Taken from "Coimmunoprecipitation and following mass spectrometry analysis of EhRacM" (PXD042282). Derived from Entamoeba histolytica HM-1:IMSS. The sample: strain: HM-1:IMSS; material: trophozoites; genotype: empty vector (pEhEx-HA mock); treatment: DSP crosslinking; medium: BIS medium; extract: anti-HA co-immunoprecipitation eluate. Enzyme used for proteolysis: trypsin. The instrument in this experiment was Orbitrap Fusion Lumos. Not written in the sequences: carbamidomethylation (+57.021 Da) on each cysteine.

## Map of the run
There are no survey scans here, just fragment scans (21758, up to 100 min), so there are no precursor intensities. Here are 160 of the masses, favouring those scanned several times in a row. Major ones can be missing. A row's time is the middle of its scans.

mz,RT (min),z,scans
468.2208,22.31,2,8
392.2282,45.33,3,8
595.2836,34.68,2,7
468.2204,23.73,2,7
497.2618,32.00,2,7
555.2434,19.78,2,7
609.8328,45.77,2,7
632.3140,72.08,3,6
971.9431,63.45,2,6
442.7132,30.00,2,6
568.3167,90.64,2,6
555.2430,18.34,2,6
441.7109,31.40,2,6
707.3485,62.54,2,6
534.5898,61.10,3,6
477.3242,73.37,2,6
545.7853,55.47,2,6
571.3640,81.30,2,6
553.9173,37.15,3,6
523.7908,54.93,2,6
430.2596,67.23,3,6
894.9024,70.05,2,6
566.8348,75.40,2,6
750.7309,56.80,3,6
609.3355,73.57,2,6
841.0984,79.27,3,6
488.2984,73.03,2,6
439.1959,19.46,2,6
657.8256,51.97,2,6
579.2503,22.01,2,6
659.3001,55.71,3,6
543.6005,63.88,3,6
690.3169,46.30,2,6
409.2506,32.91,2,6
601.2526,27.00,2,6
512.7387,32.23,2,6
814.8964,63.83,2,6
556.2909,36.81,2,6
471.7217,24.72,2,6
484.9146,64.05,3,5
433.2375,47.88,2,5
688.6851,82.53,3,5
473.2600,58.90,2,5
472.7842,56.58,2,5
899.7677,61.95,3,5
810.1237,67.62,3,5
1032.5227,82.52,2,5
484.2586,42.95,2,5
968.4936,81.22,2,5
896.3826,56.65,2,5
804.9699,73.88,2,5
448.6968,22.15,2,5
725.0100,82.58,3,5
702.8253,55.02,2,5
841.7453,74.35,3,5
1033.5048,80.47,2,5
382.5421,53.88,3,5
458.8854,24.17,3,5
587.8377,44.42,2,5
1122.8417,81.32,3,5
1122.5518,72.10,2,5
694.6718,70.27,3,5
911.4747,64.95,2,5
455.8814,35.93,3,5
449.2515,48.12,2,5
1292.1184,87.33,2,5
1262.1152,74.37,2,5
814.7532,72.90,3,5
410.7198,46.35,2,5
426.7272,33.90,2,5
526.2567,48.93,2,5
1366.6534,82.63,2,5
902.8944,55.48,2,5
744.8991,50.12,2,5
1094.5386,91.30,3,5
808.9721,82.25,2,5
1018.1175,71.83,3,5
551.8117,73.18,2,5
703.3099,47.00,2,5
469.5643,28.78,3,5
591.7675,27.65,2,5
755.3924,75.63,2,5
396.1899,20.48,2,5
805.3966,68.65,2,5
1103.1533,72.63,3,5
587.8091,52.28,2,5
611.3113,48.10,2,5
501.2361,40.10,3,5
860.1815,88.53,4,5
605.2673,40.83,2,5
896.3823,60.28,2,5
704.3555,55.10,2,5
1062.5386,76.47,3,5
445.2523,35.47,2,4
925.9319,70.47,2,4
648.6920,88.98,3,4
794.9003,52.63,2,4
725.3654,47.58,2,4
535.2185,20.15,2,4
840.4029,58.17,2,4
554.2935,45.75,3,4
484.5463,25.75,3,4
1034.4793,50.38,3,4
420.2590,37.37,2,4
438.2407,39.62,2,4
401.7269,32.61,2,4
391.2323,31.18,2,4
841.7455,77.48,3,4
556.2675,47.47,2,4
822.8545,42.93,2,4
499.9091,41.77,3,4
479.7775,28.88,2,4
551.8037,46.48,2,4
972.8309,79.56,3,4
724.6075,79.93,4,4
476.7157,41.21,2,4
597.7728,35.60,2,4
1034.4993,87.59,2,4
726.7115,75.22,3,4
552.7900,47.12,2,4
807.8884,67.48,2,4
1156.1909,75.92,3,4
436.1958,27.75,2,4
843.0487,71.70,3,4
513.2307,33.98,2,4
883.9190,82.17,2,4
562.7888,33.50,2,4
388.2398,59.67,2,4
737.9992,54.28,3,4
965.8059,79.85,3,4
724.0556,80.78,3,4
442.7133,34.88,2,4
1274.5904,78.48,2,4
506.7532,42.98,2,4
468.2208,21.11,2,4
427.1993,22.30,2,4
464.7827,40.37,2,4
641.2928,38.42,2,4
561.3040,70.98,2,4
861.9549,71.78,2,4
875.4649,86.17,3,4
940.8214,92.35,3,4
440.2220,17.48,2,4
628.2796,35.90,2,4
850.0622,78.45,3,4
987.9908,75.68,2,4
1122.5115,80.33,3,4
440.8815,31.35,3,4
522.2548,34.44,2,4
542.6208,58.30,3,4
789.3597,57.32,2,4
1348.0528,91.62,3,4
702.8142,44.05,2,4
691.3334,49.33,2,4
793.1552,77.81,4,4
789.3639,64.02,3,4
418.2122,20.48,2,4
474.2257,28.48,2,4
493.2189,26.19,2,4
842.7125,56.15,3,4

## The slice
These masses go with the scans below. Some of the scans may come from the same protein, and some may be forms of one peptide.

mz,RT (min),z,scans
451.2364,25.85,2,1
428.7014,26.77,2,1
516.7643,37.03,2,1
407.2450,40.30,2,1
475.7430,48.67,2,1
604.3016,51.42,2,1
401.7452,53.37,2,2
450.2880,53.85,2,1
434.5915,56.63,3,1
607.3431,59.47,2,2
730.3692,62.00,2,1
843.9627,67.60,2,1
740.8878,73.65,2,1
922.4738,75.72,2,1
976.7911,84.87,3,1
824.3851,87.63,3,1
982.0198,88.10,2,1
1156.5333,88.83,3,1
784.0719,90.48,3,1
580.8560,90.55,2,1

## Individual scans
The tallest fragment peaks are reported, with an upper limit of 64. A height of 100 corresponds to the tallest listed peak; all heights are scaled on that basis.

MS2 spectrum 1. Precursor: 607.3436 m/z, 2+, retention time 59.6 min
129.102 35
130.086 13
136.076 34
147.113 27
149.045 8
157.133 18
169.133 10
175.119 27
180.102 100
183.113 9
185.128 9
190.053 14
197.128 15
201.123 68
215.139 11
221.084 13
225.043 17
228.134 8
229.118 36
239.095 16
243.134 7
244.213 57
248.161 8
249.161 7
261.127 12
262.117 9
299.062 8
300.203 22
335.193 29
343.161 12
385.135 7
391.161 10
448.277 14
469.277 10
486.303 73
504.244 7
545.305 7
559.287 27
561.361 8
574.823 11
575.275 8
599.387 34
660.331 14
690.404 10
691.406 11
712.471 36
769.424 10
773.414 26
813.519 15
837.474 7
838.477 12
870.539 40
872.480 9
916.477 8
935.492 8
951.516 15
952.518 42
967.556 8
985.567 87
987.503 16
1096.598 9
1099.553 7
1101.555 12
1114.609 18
Annotated peaks:
| m/z | ion |
|---|---|
| 175.119 | y1+ |
| 486.303 | y4+ |
| 599.387 | y5+ |
| 712.471 | y6+ |
| 813.519 | y7+ |
| 870.539 | y8+ |
| 985.567 | y9+ |
| 1114.609 | y10+ |
| 229.118 | b2+ |
| 469.277 | y4-NH3+ |
| 967.556 | y9-H2O+ |
| 1096.598 | y10-H2O+ |
| 201.123 | a2+ |
Peptide call: VEDGTLLPITR
Reliability: 0.99
Likely co-fragmented peptide: LM[Oxidation]NFEIISTK, charge 2, m/z 606.32; its peaks: y1+ 147.113, y2+ 248.161, b2+ 261.127, y3+ 335.193, y4+ 448.277, y5+ 561.361, y6+ 690.404, y7+ 837.474, y8+ 951.516

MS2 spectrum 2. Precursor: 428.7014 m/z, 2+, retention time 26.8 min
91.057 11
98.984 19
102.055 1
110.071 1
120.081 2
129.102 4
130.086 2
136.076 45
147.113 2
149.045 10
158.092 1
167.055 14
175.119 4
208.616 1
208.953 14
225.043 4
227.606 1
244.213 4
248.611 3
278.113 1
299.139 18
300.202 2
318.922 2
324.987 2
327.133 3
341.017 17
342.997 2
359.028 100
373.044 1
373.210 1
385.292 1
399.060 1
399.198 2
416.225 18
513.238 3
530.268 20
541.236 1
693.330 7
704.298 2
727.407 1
Annotated peaks:
| m/z | ion |
|---|---|
| 175.119 | y1+ |
| 416.225 | y4+ |
| 208.616 | y4++ |
| 530.268 | y5+ |
| 693.330 | y6+ |
| 327.133 | b2+ |
| 158.092 | y1-NH3+ |
| 399.198 | y4-NH3+ |
| 513.238 | y5-NH3+ |
| 299.139 | a2+ |
| 136.076 | imm(Y) |
Peptide call: YYNPSGR
Reliability: 0.99

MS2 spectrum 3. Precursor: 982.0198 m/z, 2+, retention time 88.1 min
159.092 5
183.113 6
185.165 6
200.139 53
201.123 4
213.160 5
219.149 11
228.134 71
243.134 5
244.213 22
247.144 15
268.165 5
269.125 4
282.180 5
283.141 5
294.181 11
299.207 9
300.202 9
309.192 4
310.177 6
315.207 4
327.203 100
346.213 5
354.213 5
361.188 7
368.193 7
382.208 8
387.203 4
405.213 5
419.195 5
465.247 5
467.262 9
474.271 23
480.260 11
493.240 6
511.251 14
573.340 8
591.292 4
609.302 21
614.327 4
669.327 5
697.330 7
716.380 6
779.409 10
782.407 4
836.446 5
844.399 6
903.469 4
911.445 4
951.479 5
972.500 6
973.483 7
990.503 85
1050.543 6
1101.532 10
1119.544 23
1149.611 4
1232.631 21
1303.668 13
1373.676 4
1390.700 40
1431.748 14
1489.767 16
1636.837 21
Annotated peaks:
| m/z | ion |
|---|---|
| 294.181 | y2+ |
| 480.260 | y3+ |
| 609.302 | y4+ |
| 779.409 | y6+ |
| 990.503 | y8+ |
| 1119.544 | y9+ |
| 1232.631 | y10+ |
| 1303.668 | y11+ |
| 1390.700 | y12+ |
| 1489.767 | y13+ |
| 1636.837 | y14+ |
| 228.134 | b2+ |
| 327.203 | b3+ |
| 474.271 | b4+ |
| 573.340 | b5+ |
| 591.292 | y4-H2O+ |
| 972.500 | y8-H2O+ |
| 973.483 | y8-NH3+ |
| 1101.532 | y9-H2O+ |
| 1373.676 | y12-NH3+ |
| 309.192 | b3-H2O+ |
| 310.177 | b3-NH3+ |
| 200.139 | a2+ |
| 299.207 | a3+ |
| 185.165 | internal LV-CO |
| 213.160 | internal LV |
| 219.149 | internal VF-CO |
| 243.134 | internal LE |
| 247.144 | internal VF |
| 269.125 | internal PNG |
| 346.213 | internal VFV |
| 382.208 | internal PNGI |
| 405.213 | internal FVSA |
| 511.251 | internal PNGIE |
| 697.330 | internal PNGIEW |
| 159.092 | imm(W) |
Peptide call: NLVFVSALEPNGIEWFK
Reliability: 0.99

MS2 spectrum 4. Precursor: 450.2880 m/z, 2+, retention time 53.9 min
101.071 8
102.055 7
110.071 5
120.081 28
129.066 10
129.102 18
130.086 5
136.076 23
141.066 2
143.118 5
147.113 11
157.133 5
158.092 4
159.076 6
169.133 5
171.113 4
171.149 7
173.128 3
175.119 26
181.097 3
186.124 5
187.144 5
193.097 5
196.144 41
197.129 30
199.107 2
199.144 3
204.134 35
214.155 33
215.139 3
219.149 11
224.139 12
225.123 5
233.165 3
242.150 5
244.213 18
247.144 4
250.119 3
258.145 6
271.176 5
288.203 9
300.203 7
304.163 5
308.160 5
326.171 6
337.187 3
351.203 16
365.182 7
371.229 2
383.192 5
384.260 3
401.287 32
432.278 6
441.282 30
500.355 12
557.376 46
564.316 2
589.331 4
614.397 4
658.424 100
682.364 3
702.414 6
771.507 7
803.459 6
Annotated peaks:
| m/z | ion |
|---|---|
| 175.119 | y1+ |
| 288.203 | y2+ |
| 401.287 | y3+ |
| 500.355 | y4+ |
| 557.376 | y5+ |
| 658.424 | y6+ |
| 771.507 | y7+ |
| 242.150 | b2+ |
| 158.092 | y1-NH3+ |
| 271.176 | y2-NH3+ |
| 384.260 | y3-NH3+ |
| 224.139 | b2-H2O+ |
| 225.123 | b2-NH3+ |
| 326.171 | b3-NH3+ |
| 383.192 | b4-NH3+ |
| 101.071 | a1+ |
| 214.155 | a2+ |
| 441.282 | precursor-H2O++ |
| 141.066 | internal TG-H2O |
| 159.076 | internal TG |
| 187.144 | internal IT-CO |
| 197.129 | internal IT-H2O |
| 215.139 | internal IT |
| 258.145 | internal TGV |
| 371.229 | internal ITGV |
Peptide call: QITGVLLR
Reliability: 0.99

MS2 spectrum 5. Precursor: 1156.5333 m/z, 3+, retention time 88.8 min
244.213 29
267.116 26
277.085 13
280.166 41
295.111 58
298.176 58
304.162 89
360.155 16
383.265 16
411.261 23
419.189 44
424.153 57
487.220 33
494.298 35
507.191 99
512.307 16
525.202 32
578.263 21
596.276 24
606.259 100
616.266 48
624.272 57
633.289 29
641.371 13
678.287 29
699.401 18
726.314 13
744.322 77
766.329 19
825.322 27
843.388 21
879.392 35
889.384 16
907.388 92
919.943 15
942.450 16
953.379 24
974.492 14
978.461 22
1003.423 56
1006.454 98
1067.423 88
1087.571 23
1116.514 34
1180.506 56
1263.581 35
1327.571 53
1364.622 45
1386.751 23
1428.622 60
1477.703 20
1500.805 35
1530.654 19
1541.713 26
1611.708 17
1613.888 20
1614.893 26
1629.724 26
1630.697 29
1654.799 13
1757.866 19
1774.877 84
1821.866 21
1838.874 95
Annotated peaks:
| m/z | ion |
|---|---|
| 304.162 | y2+ |
| 419.189 | y3+ |
| 678.287 | y5+ |
| 825.322 | y6+ |
| 953.379 | y7+ |
| 1067.423 | y8+ |
| 1180.506 | y9+ |
| 1327.571 | y10+ |
| 1428.622 | y11+ |
| 1541.713 | y12+ |
| 1654.799 | y13+ |
| 1838.874 | y15+ |
| 919.943 | y15++ |
| 1530.654 | b12+ |
| 1629.724 | b13+ |
| 889.384 | y7-CH4SO+ |
| 1003.423 | y8-CH4SO+ |
| 1116.514 | y9-CH4SO+ |
| 1263.581 | y10-CH4SO+ |
| 1364.622 | y11-CH4SO+ |
| 1477.703 | y12-CH4SO+ |
| 1774.877 | y15-CH4SO+ |
| 1821.866 | y15-NH3+ |
| 1611.708 | b13-H2O+ |
| 280.166 | internal TVP-H2O |
| 298.176 | internal TVP |
| 411.261 | internal TVPL |
| 512.307 | internal PSLLT |
Peptide call: MFETVPLEM[Dioxidation]EQYVPSLLTFINQM[Oxidation]CVDER
Reliability: 0.25
Alternatives: M[Dioxidation]FETVPLEMEQYVPSLLTFINQM[Oxidation]CVDER (confidence 0.15)

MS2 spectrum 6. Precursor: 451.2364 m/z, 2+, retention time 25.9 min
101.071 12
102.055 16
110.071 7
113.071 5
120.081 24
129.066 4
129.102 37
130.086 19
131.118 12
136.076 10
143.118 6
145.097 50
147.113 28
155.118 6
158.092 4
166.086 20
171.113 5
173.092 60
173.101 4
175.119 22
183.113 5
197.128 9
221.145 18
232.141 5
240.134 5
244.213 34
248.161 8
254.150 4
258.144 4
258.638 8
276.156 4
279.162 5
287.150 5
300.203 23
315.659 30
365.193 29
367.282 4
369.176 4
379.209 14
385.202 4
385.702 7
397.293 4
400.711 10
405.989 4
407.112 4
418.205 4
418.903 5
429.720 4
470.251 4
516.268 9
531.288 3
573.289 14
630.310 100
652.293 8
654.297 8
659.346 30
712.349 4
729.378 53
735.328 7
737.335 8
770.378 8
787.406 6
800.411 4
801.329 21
Annotated peaks:
| m/z | ion |
|---|---|
| 175.119 | y1+ |
| 232.141 | y2+ |
| 379.209 | y3+ |
| 516.268 | y4+ |
| 258.638 | y4++ |
| 573.289 | y5+ |
| 287.150 | y5++ |
| 630.310 | y6+ |
| 315.659 | y6++ |
| 729.378 | y7+ |
| 365.193 | y7++ |
| 800.411 | y8+ |
| 400.711 | y8++ |
| 173.092 | b2+ |
| 158.092 | y1-NH3+ |
| 712.349 | y7-NH3+ |
| 254.150 | b3-H2O+ |
| 145.097 | a2+ |
| 143.118 | internal AV-CO |
| 171.113 | internal AV |
| 110.071 | imm(H) |
| 120.081 | imm(F) |
Peptide call: TAVGGHFGR
Reliability: 0.99

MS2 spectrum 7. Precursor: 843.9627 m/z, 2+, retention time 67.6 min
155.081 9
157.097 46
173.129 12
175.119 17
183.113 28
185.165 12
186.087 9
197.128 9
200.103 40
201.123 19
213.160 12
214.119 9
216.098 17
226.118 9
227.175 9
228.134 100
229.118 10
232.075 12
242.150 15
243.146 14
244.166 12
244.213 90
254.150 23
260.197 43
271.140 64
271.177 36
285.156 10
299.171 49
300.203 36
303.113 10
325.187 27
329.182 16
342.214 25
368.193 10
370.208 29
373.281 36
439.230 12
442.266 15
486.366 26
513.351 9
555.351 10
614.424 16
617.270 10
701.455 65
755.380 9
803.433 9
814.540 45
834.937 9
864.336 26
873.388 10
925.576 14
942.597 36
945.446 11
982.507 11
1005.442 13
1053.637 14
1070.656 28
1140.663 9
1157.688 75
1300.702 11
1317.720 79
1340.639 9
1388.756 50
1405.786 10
Annotated peaks:
| m/z | ion |
|---|---|
| 260.197 | y2+ |
| 373.281 | y3+ |
| 486.366 | y4+ |
| 614.424 | y5+ |
| 701.455 | y6+ |
| 814.540 | y7+ |
| 942.597 | y8+ |
| 1070.656 | y9+ |
| 1157.688 | y10+ |
| 1317.720 | y11+ |
| 1388.756 | y12+ |
| 157.097 | b2+ |
| 228.134 | b3+ |
| 299.171 | b4+ |
| 370.208 | b5+ |
| 617.270 | b7+ |
| 873.388 | b9+ |
| 925.576 | y8-NH3+ |
| 1053.637 | y9-NH3+ |
| 1140.663 | y10-NH3+ |
| 1300.702 | y11-NH3+ |
| 271.177 | a4+ |
| 342.214 | a5+ |
| 173.129 | internal LS-CO |
| 183.113 | internal LS-H2O |
| 200.103 | internal GAA |
| 201.123 | internal LS |
| 214.119 | internal AAA |
| 216.098 | internal SQ |
| 227.175 | internal LL |
| 232.075 | internal AC |
| 242.150 | internal QL |
| 271.140 | internal GAAA |
| 303.113 | internal AAC |
| 329.182 | internal QLS |
| 442.266 | internal LSQL |
Peptide call: VGAAACSQQLSQLLIK
Reliability: 0.99

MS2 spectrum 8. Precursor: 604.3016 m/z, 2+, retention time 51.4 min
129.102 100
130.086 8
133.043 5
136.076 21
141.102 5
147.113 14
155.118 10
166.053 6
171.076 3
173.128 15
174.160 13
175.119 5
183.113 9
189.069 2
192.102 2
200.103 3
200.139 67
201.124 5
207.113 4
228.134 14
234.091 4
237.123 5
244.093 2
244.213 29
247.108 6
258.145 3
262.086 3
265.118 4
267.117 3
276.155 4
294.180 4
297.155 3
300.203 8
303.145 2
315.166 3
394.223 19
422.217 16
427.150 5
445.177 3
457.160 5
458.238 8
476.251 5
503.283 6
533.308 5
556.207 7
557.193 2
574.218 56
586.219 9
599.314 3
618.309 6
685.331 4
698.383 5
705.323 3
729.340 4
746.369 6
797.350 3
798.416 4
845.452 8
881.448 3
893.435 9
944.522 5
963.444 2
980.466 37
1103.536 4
Annotated peaks:
| m/z | ion |
|---|---|
| 147.113 | y1+ |
| 276.155 | y2+ |
| 503.283 | y4+ |
| 618.309 | y5+ |
| 746.369 | y6+ |
| 893.435 | y7+ |
| 980.466 | y8+ |
| 228.134 | b2+ |
| 315.166 | b3+ |
| 705.323 | b6+ |
| 129.102 | y1-H2O+ |
| 130.086 | y1-NH3+ |
| 258.145 | y2-H2O+ |
| 729.340 | y6-NH3+ |
| 963.444 | y8-NH3+ |
| 297.155 | b3-H2O+ |
| 200.139 | a2+ |
| 476.251 | internal ISFQ |
Peptide call: NISFQDNLEK
Reliability: 0.99

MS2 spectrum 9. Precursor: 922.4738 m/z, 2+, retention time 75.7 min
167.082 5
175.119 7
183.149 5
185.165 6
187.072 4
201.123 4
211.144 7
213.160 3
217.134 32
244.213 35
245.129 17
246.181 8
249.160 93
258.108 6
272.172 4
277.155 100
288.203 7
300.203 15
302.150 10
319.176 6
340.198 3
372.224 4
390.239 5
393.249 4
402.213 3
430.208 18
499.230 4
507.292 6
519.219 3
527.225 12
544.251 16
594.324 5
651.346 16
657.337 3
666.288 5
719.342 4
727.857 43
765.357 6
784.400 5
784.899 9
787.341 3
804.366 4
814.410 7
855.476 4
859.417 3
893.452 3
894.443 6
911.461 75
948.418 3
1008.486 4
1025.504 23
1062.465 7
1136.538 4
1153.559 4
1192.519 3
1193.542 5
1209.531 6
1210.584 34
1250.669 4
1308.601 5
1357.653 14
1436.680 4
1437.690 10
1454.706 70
Annotated peaks:
| m/z | ion |
|---|---|
| 246.181 | y2+ |
| 393.249 | y3+ |
| 507.292 | y4+ |
| 594.324 | y5+ |
| 651.346 | y6+ |
| 814.410 | y7+ |
| 911.461 | y8+ |
| 1025.504 | y9+ |
| 1153.559 | y10+ |
| 1210.584 | y11+ |
| 1357.653 | y12+ |
| 1454.706 | y13+ |
| 727.857 | y13++ |
| 784.400 | y14++ |
| 277.155 | b2+ |
| 390.239 | b3+ |
| 893.452 | y8-H2O+ |
| 894.443 | y8-NH3+ |
| 1008.486 | y9-NH3+ |
| 1136.538 | y10-NH3+ |
| 1437.690 | y13-NH3+ |
| 719.342 | y13-NH3++ |
| 372.224 | b3-H2O+ |
| 249.160 | a2+ |
| 183.149 | internal IP-CO |
| 211.144 | internal IP |
| 217.134 | internal PF-CO |
| 245.129 | internal PF |
| 302.150 | internal PFG |
| 430.208 | internal PFGQ |
| 519.219 | internal PYGSN |
| 544.251 | internal PFGQN |
| 666.288 | internal PYGSNF |
| 784.899 | y14++ 13C |
Peptide call: LYIPFGQNPYGSNFVK
Reliability: 0.99

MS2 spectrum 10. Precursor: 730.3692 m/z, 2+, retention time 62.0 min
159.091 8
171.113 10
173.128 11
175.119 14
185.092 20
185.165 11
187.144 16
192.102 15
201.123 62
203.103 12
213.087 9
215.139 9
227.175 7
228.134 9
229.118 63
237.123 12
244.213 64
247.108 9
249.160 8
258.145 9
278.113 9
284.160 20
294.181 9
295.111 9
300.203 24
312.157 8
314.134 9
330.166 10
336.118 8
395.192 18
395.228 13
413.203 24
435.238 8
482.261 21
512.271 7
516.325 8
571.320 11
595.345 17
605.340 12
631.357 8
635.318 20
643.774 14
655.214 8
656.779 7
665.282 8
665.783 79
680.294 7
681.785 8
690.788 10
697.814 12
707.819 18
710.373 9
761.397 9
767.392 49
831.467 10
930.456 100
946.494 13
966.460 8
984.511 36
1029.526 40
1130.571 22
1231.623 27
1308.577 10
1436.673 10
Annotated peaks:
| m/z | ion |
|---|---|
| 294.181 | y2+ |
| 395.228 | y3+ |
| 482.261 | y4+ |
| 595.345 | y5+ |
| 710.373 | y6+ |
| 767.392 | y7+ |
| 930.456 | y8+ |
| 1029.526 | y9+ |
| 1130.571 | y10+ |
| 1231.623 | y11+ |
| 229.118 | b2+ |
| 330.166 | b3+ |
| 312.157 | b3-H2O+ |
| 413.203 | b4-H2O+ |
| 512.271 | b5-H2O+ |
| 201.123 | a2+ |
| 185.092 | internal TT-H2O |
| 203.103 | internal TT |
| 336.118 | internal YGD |
Peptide call: VETTVYGDISTFK
Reliability: 0.99

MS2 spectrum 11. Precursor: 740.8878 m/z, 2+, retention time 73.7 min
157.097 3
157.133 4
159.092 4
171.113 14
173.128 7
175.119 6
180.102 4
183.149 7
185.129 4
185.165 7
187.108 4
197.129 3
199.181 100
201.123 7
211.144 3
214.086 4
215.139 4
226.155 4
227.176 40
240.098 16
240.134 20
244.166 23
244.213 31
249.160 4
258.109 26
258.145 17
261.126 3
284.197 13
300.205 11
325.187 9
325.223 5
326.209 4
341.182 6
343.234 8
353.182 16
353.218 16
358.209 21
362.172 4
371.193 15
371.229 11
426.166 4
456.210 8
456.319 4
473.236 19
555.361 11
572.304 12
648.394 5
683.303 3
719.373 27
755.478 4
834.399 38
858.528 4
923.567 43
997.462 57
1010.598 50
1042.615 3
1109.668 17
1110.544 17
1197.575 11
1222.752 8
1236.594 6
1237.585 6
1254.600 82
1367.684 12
Annotated peaks:
| m/z | ion |
|---|---|
| 244.166 | y2+ |
| 358.209 | y3+ |
| 473.236 | y4+ |
| 572.304 | y5+ |
| 719.373 | y6+ |
| 834.399 | y7+ |
| 997.462 | y8+ |
| 1110.544 | y9+ |
| 1197.575 | y10+ |
| 1254.600 | y11+ |
| 1367.684 | y12+ |
| 227.176 | b2+ |
| 284.197 | b3+ |
| 371.229 | b4+ |
| 226.155 | y2-H2O+ |
| 341.182 | y3-NH3+ |
| 456.210 | y4-NH3+ |
| 1236.594 | y11-H2O+ |
| 1237.585 | y11-NH3+ |
| 353.218 | b4-H2O+ |
| 199.181 | a2+ |
| 343.234 | a4+ |
| 171.113 | internal LG |
| 173.128 | internal SL-CO |
| 201.123 | internal SL |
| 240.134 | internal LGS-H2O |
| 258.145 | internal LGS |
| 362.172 | internal DFV |
| 426.166 | internal YDF |
Peptide call: ILGSLYDFVDNPK
Reliability: 0.99
Likely co-fragmented peptide: EQLVSPASLPGLIR, charge 2, m/z 740.43; its peaks: y1+ 175.119, b2+ 258.109, b3+ 371.193, y5+ 555.361, y7+ 755.478, y9+ 923.567, y10+ 1010.598, y11+ 1109.668, y12+ 1222.752

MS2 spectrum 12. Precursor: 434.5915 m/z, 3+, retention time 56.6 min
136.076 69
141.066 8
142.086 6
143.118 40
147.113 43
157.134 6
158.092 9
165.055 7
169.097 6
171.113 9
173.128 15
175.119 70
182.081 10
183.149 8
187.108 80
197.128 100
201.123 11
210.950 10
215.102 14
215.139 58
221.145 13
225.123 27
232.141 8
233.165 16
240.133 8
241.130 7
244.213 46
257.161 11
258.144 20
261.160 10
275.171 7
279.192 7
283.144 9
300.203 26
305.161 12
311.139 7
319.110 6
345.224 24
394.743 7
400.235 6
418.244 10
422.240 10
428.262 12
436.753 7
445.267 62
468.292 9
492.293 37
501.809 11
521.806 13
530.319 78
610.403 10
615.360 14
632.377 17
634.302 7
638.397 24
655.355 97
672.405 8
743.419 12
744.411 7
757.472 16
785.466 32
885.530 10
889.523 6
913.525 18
Annotated peaks:
| m/z | ion |
|---|---|
| 147.113 | y1+ |
| 275.171 | y2+ |
| 422.240 | y3+ |
| 632.377 | y5+ |
| 394.743 | y6++ |
| 889.523 | y7+ |
| 445.267 | y7++ |
| 501.809 | y8++ |
| 530.319 | y9++ |
| 257.161 | y2-H2O+ |
| 258.144 | y2-NH3+ |
| 436.753 | y7-NH3++ |
| 521.806 | y9-NH3++ |
| 225.123 | b2-H2O+ |
| 215.139 | a2+ |
| 428.262 | internal GLTR |
| 468.292 | internal LTRP |
Peptide call: ELGLTRPIFQK
Reliability: 0.99

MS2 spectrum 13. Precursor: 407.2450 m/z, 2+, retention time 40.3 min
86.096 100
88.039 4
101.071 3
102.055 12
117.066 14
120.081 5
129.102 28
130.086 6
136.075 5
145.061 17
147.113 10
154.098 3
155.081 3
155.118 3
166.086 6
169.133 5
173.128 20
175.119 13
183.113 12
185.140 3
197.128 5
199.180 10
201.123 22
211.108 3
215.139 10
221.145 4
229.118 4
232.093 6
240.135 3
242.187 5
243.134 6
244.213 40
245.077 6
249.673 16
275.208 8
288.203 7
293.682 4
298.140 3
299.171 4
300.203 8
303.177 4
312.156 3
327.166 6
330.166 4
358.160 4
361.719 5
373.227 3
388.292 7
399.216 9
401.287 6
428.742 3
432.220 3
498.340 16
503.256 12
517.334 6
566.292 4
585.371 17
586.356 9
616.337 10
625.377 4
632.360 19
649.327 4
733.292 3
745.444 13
Annotated peaks:
| m/z | ion |
|---|---|
| 175.119 | y1+ |
| 288.203 | y2+ |
| 401.287 | y3+ |
| 498.340 | y4+ |
| 249.673 | y4++ |
| 585.371 | y5+ |
| 229.118 | b2+ |
| 211.108 | b2-H2O+ |
| 298.140 | b3-H2O+ |
| 102.055 | a1+ |
| 201.123 | a2+ |
| 86.096 | imm(L/I) |
Peptide call: EVSPIIR
Reliability: 0.98
Likely co-fragmented peptide: SGSLELDELKK, charge 3, m/z 406.89; its peaks: b2+ 145.061, y1+ 147.113, b3+ 232.093, y2+ 275.208, y3+ 388.292, y4+ 517.334, y5+ 632.360, y6+ 745.444

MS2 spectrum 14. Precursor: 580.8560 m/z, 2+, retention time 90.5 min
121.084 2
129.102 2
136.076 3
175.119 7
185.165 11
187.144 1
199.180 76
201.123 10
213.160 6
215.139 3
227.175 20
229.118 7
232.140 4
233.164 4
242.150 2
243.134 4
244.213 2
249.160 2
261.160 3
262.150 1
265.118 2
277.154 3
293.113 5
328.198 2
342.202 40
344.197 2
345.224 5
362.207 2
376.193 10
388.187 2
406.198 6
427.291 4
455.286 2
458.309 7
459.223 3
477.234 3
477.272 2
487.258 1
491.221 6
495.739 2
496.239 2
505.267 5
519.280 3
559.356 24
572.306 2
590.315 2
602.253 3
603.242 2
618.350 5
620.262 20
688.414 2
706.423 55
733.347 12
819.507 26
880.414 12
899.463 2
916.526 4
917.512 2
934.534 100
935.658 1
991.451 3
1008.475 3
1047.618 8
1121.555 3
Annotated peaks:
| m/z | ion |
|---|---|
| 175.119 | y1+ |
| 232.140 | y2+ |
| 345.224 | y3+ |
| 458.309 | y4+ |
| 559.356 | y5+ |
| 706.423 | y6+ |
| 819.507 | y7+ |
| 934.534 | y8+ |
| 1047.618 | y9+ |
| 227.175 | b2+ |
| 342.202 | b3+ |
| 455.286 | b4+ |
| 328.198 | y3-NH3+ |
| 688.414 | y6-H2O+ |
| 916.526 | y8-H2O+ |
| 917.512 | y8-NH3+ |
| 199.180 | a2+ |
| 427.291 | a4+ |
| 187.144 | internal TL-CO |
| 201.123 | internal ID-CO |
| 215.139 | internal TL |
| 229.118 | internal ID |
| 233.164 | internal IF-CO |
| 261.160 | internal IF |
| 344.197 | internal IFT-H2O |
| 362.207 | internal IFT |
| 477.234 | internal DIFT |
Peptide call: LIDIFTLLGR
Reliability: 0.99
Likely co-fragmented peptide: VLEYIIQFIEDNSR, charge 3, m/z 580.31; its peaks: b2+ 213.160, y2+ 262.150, y3+ 376.193, y4+ 491.221, b4+ 505.267, b5+ 618.350, y5+ 620.262, y6+ 733.347, y7+ 880.414, y8+ 1008.475, y9+ 1121.555

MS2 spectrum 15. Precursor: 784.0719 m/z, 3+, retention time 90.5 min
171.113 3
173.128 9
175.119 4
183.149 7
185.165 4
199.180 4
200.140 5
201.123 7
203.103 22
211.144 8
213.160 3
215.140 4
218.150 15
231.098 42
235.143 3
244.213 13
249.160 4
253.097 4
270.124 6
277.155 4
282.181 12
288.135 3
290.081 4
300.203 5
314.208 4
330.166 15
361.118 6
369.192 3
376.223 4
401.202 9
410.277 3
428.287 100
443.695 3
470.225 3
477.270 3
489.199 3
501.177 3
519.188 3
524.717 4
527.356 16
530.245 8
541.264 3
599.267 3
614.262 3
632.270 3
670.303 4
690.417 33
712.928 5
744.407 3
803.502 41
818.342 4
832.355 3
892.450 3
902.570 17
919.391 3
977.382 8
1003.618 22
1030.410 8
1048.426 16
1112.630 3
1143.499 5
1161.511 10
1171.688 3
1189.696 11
Annotated peaks:
| m/z | ion |
|---|---|
| 218.150 | y2+ |
| 428.287 | y4+ |
| 527.356 | y5+ |
| 690.417 | y6+ |
| 803.502 | y7+ |
| 902.570 | y8+ |
| 1003.618 | y9+ |
| 1189.696 | y10+ |
| 231.098 | b2+ |
| 330.166 | b3+ |
| 401.202 | b4+ |
| 530.245 | b5+ |
| 977.382 | b9+ |
| 1048.426 | b10+ |
| 1161.511 | b11+ |
| 200.140 | y2-H2O+ |
| 201.123 | y2-NH3+ |
| 314.208 | y3-NH3+ |
| 410.277 | y4-H2O+ |
| 1171.688 | y10-H2O+ |
| 599.267 | b6-H2O+ |
| 670.303 | b7-H2O+ |
| 1030.410 | b10-H2O+ |
| 1143.499 | b11-H2O+ |
| 203.103 | a2+ |
| 171.113 | internal VA |
| 183.149 | internal PL-CO |
| 185.165 | internal VL-CO |
| 211.144 | internal PL |
| 213.160 | internal VL |
| 249.160 | internal LY-CO |
| 270.124 | internal WT-H2O |
| 277.155 | internal LY |
| 282.181 | internal PLA |
| 288.135 | internal WT |
| 290.081 | internal CE |
| 361.118 | internal ACE |
| 376.223 | internal VLY |
| 477.270 | internal TVLY |
Peptide call: TEVAESACEALWTVLYVPLAK
Reliability: 0.99

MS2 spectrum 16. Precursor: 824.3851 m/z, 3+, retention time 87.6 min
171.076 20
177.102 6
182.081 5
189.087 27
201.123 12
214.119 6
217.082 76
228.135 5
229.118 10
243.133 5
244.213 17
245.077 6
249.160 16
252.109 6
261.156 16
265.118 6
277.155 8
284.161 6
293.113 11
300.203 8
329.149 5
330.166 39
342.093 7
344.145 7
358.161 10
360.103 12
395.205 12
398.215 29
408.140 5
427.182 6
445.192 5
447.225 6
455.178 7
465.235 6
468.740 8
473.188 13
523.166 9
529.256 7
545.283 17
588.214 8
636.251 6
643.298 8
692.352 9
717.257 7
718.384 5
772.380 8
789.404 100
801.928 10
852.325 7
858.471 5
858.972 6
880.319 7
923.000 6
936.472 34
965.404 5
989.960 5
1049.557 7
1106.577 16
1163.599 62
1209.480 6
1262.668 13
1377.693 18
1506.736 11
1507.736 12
Annotated peaks:
| m/z | ion |
|---|---|
| 261.156 | y2+ |
| 398.215 | y3+ |
| 545.283 | y4+ |
| 692.352 | y5+ |
| 789.404 | y6+ |
| 395.205 | y6++ |
| 936.472 | y7+ |
| 468.740 | y7++ |
| 1049.557 | y8+ |
| 1106.577 | y9+ |
| 1163.599 | y10+ |
| 1262.668 | y11+ |
| 1377.693 | y12+ |
| 1506.736 | y13+ |
| 989.960 | y17++ |
| 217.082 | b2+ |
| 330.166 | b3+ |
| 852.325 | b7+ |
| 965.404 | b8+ |
| 1209.480 | b10+ |
| 772.380 | y6-NH3+ |
| 189.087 | a2+ |
| 201.123 | internal DL-CO |
| 214.119 | internal VGG |
| 228.135 | internal GGL |
| 229.118 | internal DL |
| 243.133 | internal LE |
| 245.077 | internal ED |
| 249.160 | internal LY-CO |
| 252.109 | internal HN |
| 265.118 | internal YE-CO |
| 277.155 | internal LY |
| 293.113 | internal YE |
| 342.093 | internal EDD-H2O |
| 344.145 | internal DDL |
| 358.161 | internal DLE |
| 360.103 | internal EDD |
| 408.140 | internal YED |
| 473.188 | internal EDDL |
| 523.166 | internal YEDD |
| 529.256 | internal PFFH |
| 643.298 | internal PFFHN |
| 1507.736 | y13+ 13C |
Peptide call: TDLYEDDLEDVGGLFPFFHNK
Reliability: 0.99

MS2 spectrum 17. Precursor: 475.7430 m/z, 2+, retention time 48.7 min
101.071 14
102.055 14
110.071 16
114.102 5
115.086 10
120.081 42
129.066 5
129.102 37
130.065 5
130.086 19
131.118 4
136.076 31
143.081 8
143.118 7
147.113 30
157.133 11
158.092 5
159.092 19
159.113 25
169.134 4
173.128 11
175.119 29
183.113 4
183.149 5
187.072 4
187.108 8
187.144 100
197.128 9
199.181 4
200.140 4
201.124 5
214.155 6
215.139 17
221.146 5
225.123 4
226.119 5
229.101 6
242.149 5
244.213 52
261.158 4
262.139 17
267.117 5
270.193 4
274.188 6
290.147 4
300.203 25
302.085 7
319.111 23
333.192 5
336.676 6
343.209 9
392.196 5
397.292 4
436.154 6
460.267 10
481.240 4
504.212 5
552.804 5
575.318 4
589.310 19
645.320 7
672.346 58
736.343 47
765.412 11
Annotated peaks:
| m/z | ion |
|---|---|
| 175.119 | y1+ |
| 274.188 | y2+ |
| 460.267 | y3+ |
| 589.310 | y4+ |
| 736.343 | y5+ |
| 215.139 | b2+ |
| 158.092 | y1-NH3+ |
| 672.346 | y5-CH4SO+ |
| 197.128 | b2-H2O+ |
| 187.144 | a2+ |
| 102.055 | imm(E) |
| 159.092 | imm(W) |
Peptide call: TIM[Oxidation]EWVR
Reliability: 0.99

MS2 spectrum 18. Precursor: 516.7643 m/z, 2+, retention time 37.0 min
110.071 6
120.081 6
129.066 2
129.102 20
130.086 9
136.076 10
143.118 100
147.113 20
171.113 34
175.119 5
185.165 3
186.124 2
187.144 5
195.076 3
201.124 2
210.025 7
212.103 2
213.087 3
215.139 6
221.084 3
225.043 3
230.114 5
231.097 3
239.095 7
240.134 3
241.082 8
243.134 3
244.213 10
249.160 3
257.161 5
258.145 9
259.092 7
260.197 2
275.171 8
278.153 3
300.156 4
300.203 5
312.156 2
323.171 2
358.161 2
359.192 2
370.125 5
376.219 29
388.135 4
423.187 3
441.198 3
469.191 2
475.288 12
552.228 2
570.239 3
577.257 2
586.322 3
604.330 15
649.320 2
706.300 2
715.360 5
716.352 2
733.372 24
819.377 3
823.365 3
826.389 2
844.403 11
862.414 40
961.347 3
Annotated peaks:
| m/z | ion |
|---|---|
| 147.113 | y1+ |
| 275.171 | y2+ |
| 376.219 | y3+ |
| 475.288 | y4+ |
| 604.330 | y5+ |
| 733.372 | y6+ |
| 862.414 | y7+ |
| 171.113 | b2+ |
| 300.156 | b3+ |
| 129.102 | y1-H2O+ |
| 130.086 | y1-NH3+ |
| 257.161 | y2-H2O+ |
| 258.145 | y2-NH3+ |
| 359.192 | y3-NH3+ |
| 586.322 | y5-H2O+ |
| 715.360 | y6-H2O+ |
| 716.352 | y6-NH3+ |
| 844.403 | y7-H2O+ |
| 143.118 | a2+ |
| 201.124 | internal VT |
| 212.103 | internal TQ-H2O |
| 215.139 | internal LE-CO |
| 230.114 | internal TQ |
| 231.097 | internal EE-CO |
| 241.082 | internal EE-H2O |
| 243.134 | internal LE |
| 259.092 | internal EE |
| 358.161 | internal EEV |
| 370.125 | internal EEE-H2O |
| 388.135 | internal EEE |
Peptide call: GLEEEVTQK
Reliability: 0.99

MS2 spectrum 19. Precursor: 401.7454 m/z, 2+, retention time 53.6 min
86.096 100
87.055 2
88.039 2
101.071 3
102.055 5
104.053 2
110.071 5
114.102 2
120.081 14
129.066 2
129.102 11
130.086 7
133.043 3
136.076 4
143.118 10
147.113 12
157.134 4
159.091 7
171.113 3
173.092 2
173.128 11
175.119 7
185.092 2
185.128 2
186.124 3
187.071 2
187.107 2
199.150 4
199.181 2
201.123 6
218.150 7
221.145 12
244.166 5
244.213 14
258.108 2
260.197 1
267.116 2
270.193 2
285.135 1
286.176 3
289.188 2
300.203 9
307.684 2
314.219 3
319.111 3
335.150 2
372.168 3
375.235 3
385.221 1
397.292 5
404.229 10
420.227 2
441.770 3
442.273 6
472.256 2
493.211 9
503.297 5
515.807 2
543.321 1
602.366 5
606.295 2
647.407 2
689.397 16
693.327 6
Annotated peaks:
| m/z | ion |
|---|---|
| 147.113 | y1+ |
| 218.150 | y2+ |
| 404.229 | y3+ |
| 503.297 | y4+ |
| 602.366 | y5+ |
| 689.397 | y6+ |
| 201.123 | b2+ |
| 129.102 | y1-H2O+ |
| 130.086 | y1-NH3+ |
| 173.128 | a2+ |
| 187.107 | internal SV |
| 286.176 | internal SVV |
| 385.221 | internal VVW |
| 472.256 | internal SVVW |
| 86.096 | imm(L/I) |
| 159.091 | imm(W) |
Peptide call: ISVVWAK
Reliability: 0.99

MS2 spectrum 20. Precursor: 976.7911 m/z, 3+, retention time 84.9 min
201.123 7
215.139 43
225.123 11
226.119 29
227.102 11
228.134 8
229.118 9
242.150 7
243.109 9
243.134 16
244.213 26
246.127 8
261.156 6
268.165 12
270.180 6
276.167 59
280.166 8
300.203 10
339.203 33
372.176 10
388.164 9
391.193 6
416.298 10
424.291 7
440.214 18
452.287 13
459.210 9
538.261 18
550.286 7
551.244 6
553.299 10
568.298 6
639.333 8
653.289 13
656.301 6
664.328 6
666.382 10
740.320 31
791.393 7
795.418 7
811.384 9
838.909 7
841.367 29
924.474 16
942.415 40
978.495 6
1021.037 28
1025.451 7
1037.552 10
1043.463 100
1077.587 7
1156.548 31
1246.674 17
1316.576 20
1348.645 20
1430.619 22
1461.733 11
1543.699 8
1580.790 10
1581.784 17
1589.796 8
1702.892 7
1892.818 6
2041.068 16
Annotated peaks:
| m/z | ion |
|---|---|
| 276.167 | y2+ |
| 391.193 | y3+ |
| 538.261 | y4+ |
| 653.289 | y5+ |
| 740.320 | y6+ |
| 841.367 | y7+ |
| 942.415 | y8+ |
| 1043.463 | y9+ |
| 1156.548 | y10+ |
| 1316.576 | y11+ |
| 1430.619 | y12+ |
| 1543.699 | y13+ |
| 243.134 | b2+ |
| 372.176 | b3+ |
| 568.298 | b5+ |
| 639.333 | b6+ |
| 811.384 | b8+ |
| 924.474 | b9+ |
| 1037.552 | b10+ |
| 1025.451 | y9-H2O+ |
| 225.123 | b2-H2O+ |
| 550.286 | b5-H2O+ |
| 215.139 | a2+ |
| 201.123 | internal LS |
| 227.102 | internal EP |
| 228.134 | internal LN |
| 229.118 | internal DI |
| 268.165 | internal PVA |
| 388.164 | internal CLN |
| 440.214 | internal PVAGD |
| 553.299 | internal PVAGDI |
Peptide call: EIEPVAGDILSTCLNCITTTSDFDTR
Reliability: 0.99

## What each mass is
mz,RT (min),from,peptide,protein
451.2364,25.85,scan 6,TAVGGHFGR,S-adenosylmethionine synthase (C4M272)
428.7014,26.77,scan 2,YYNPSGR,S-adenosylmethionine synthase (C4M272)
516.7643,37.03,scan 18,GLEEEVTQK,S-adenosylmethionine synthase (C4M272)
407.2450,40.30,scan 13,EVSPIIR,HEAT repeat domain containing protein (C4M930)
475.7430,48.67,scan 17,TIM[Oxidation]EWVR,Cleavage and polyadenylation specificity factor subunit 2 (C4M6Y0)
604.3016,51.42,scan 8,NISFQDNLEK,Cleavage and polyadenylation specificity factor subunit 2 (C4M6Y0)
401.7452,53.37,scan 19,ISVVWAK,HEAT repeat domain containing protein (C4M930)
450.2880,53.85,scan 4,QITGVLLR,HEAT repeat domain containing protein (C4M930)
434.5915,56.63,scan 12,ELGLTRPIFQK,S-adenosylmethionine synthase (C4M272)
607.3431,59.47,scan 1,VEDGTLLPITR,Cleavage and polyadenylation specificity factor subunit 2 (C4M6Y0)
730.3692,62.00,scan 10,VETTVYGDISTFK,Cleavage and polyadenylation specificity factor subunit 2 (C4M6Y0)
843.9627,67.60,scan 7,VGAAACSQQLSQLLIK,HEAT repeat domain containing protein (C4M930)
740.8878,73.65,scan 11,ILGSLYDFVDNPK,HEAT repeat domain containing protein (C4M930)
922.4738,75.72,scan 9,LYIPFGQNPYGSNFVK,HEAT repeat domain containing protein (C4M930)
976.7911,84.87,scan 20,EIEPVAGDILSTCLNCITTTSDFDTR,HEAT repeat domain containing protein (C4M930)
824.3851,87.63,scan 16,TDLYEDDLEDVGGLFPFFHNK,Cleavage and polyadenylation specificity factor subunit 2 (C4M6Y0)
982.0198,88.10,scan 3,NLVFVSALEPNGIEWFK,Cleavage and polyadenylation specificity factor subunit 2 (C4M6Y0)
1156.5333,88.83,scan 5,MFETVPLEM[Dioxidation]EQYVPSLLTFINQM[Oxidation]CVDER (only a guess),"HEAT repeat domain containing protein (C4M930), if the peptide is right"
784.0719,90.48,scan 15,TEVAESACEALWTVLYVPLAK,HEAT repeat domain containing protein (C4M930)
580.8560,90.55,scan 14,LIDIFTLLGR,HEAT repeat domain containing protein (C4M930)

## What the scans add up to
- Scans 1, 3, 8, 10, 16 and 17: 6 peptides of Cleavage and polyadenylation specificity factor subunit 2 (EHI_033130, C4M6Y0). These scans cover residues 90-96, 106-115, 253-286, 352-368 and 424-434 of its 514 residues.
- Scans 2, 6, 12 and 18: 4 peptides of S-adenosylmethionine synthase (EHI_174250, C4M272). These scans cover residues 208-216, 230-236 and 350-369 of its 397 residues.
- Scans 4, 7, 9, 11, 13, 14, 15, 19 and 20: 9 peptides of HEAT repeat domain containing protein (EHI_097470, C4M930). These scans cover residues 57-64, 67-73, 187-199, 270-276, 466-491, 692-712, 715-730 and 782-807 of its 1055 residues. Scan 5 may belong here too.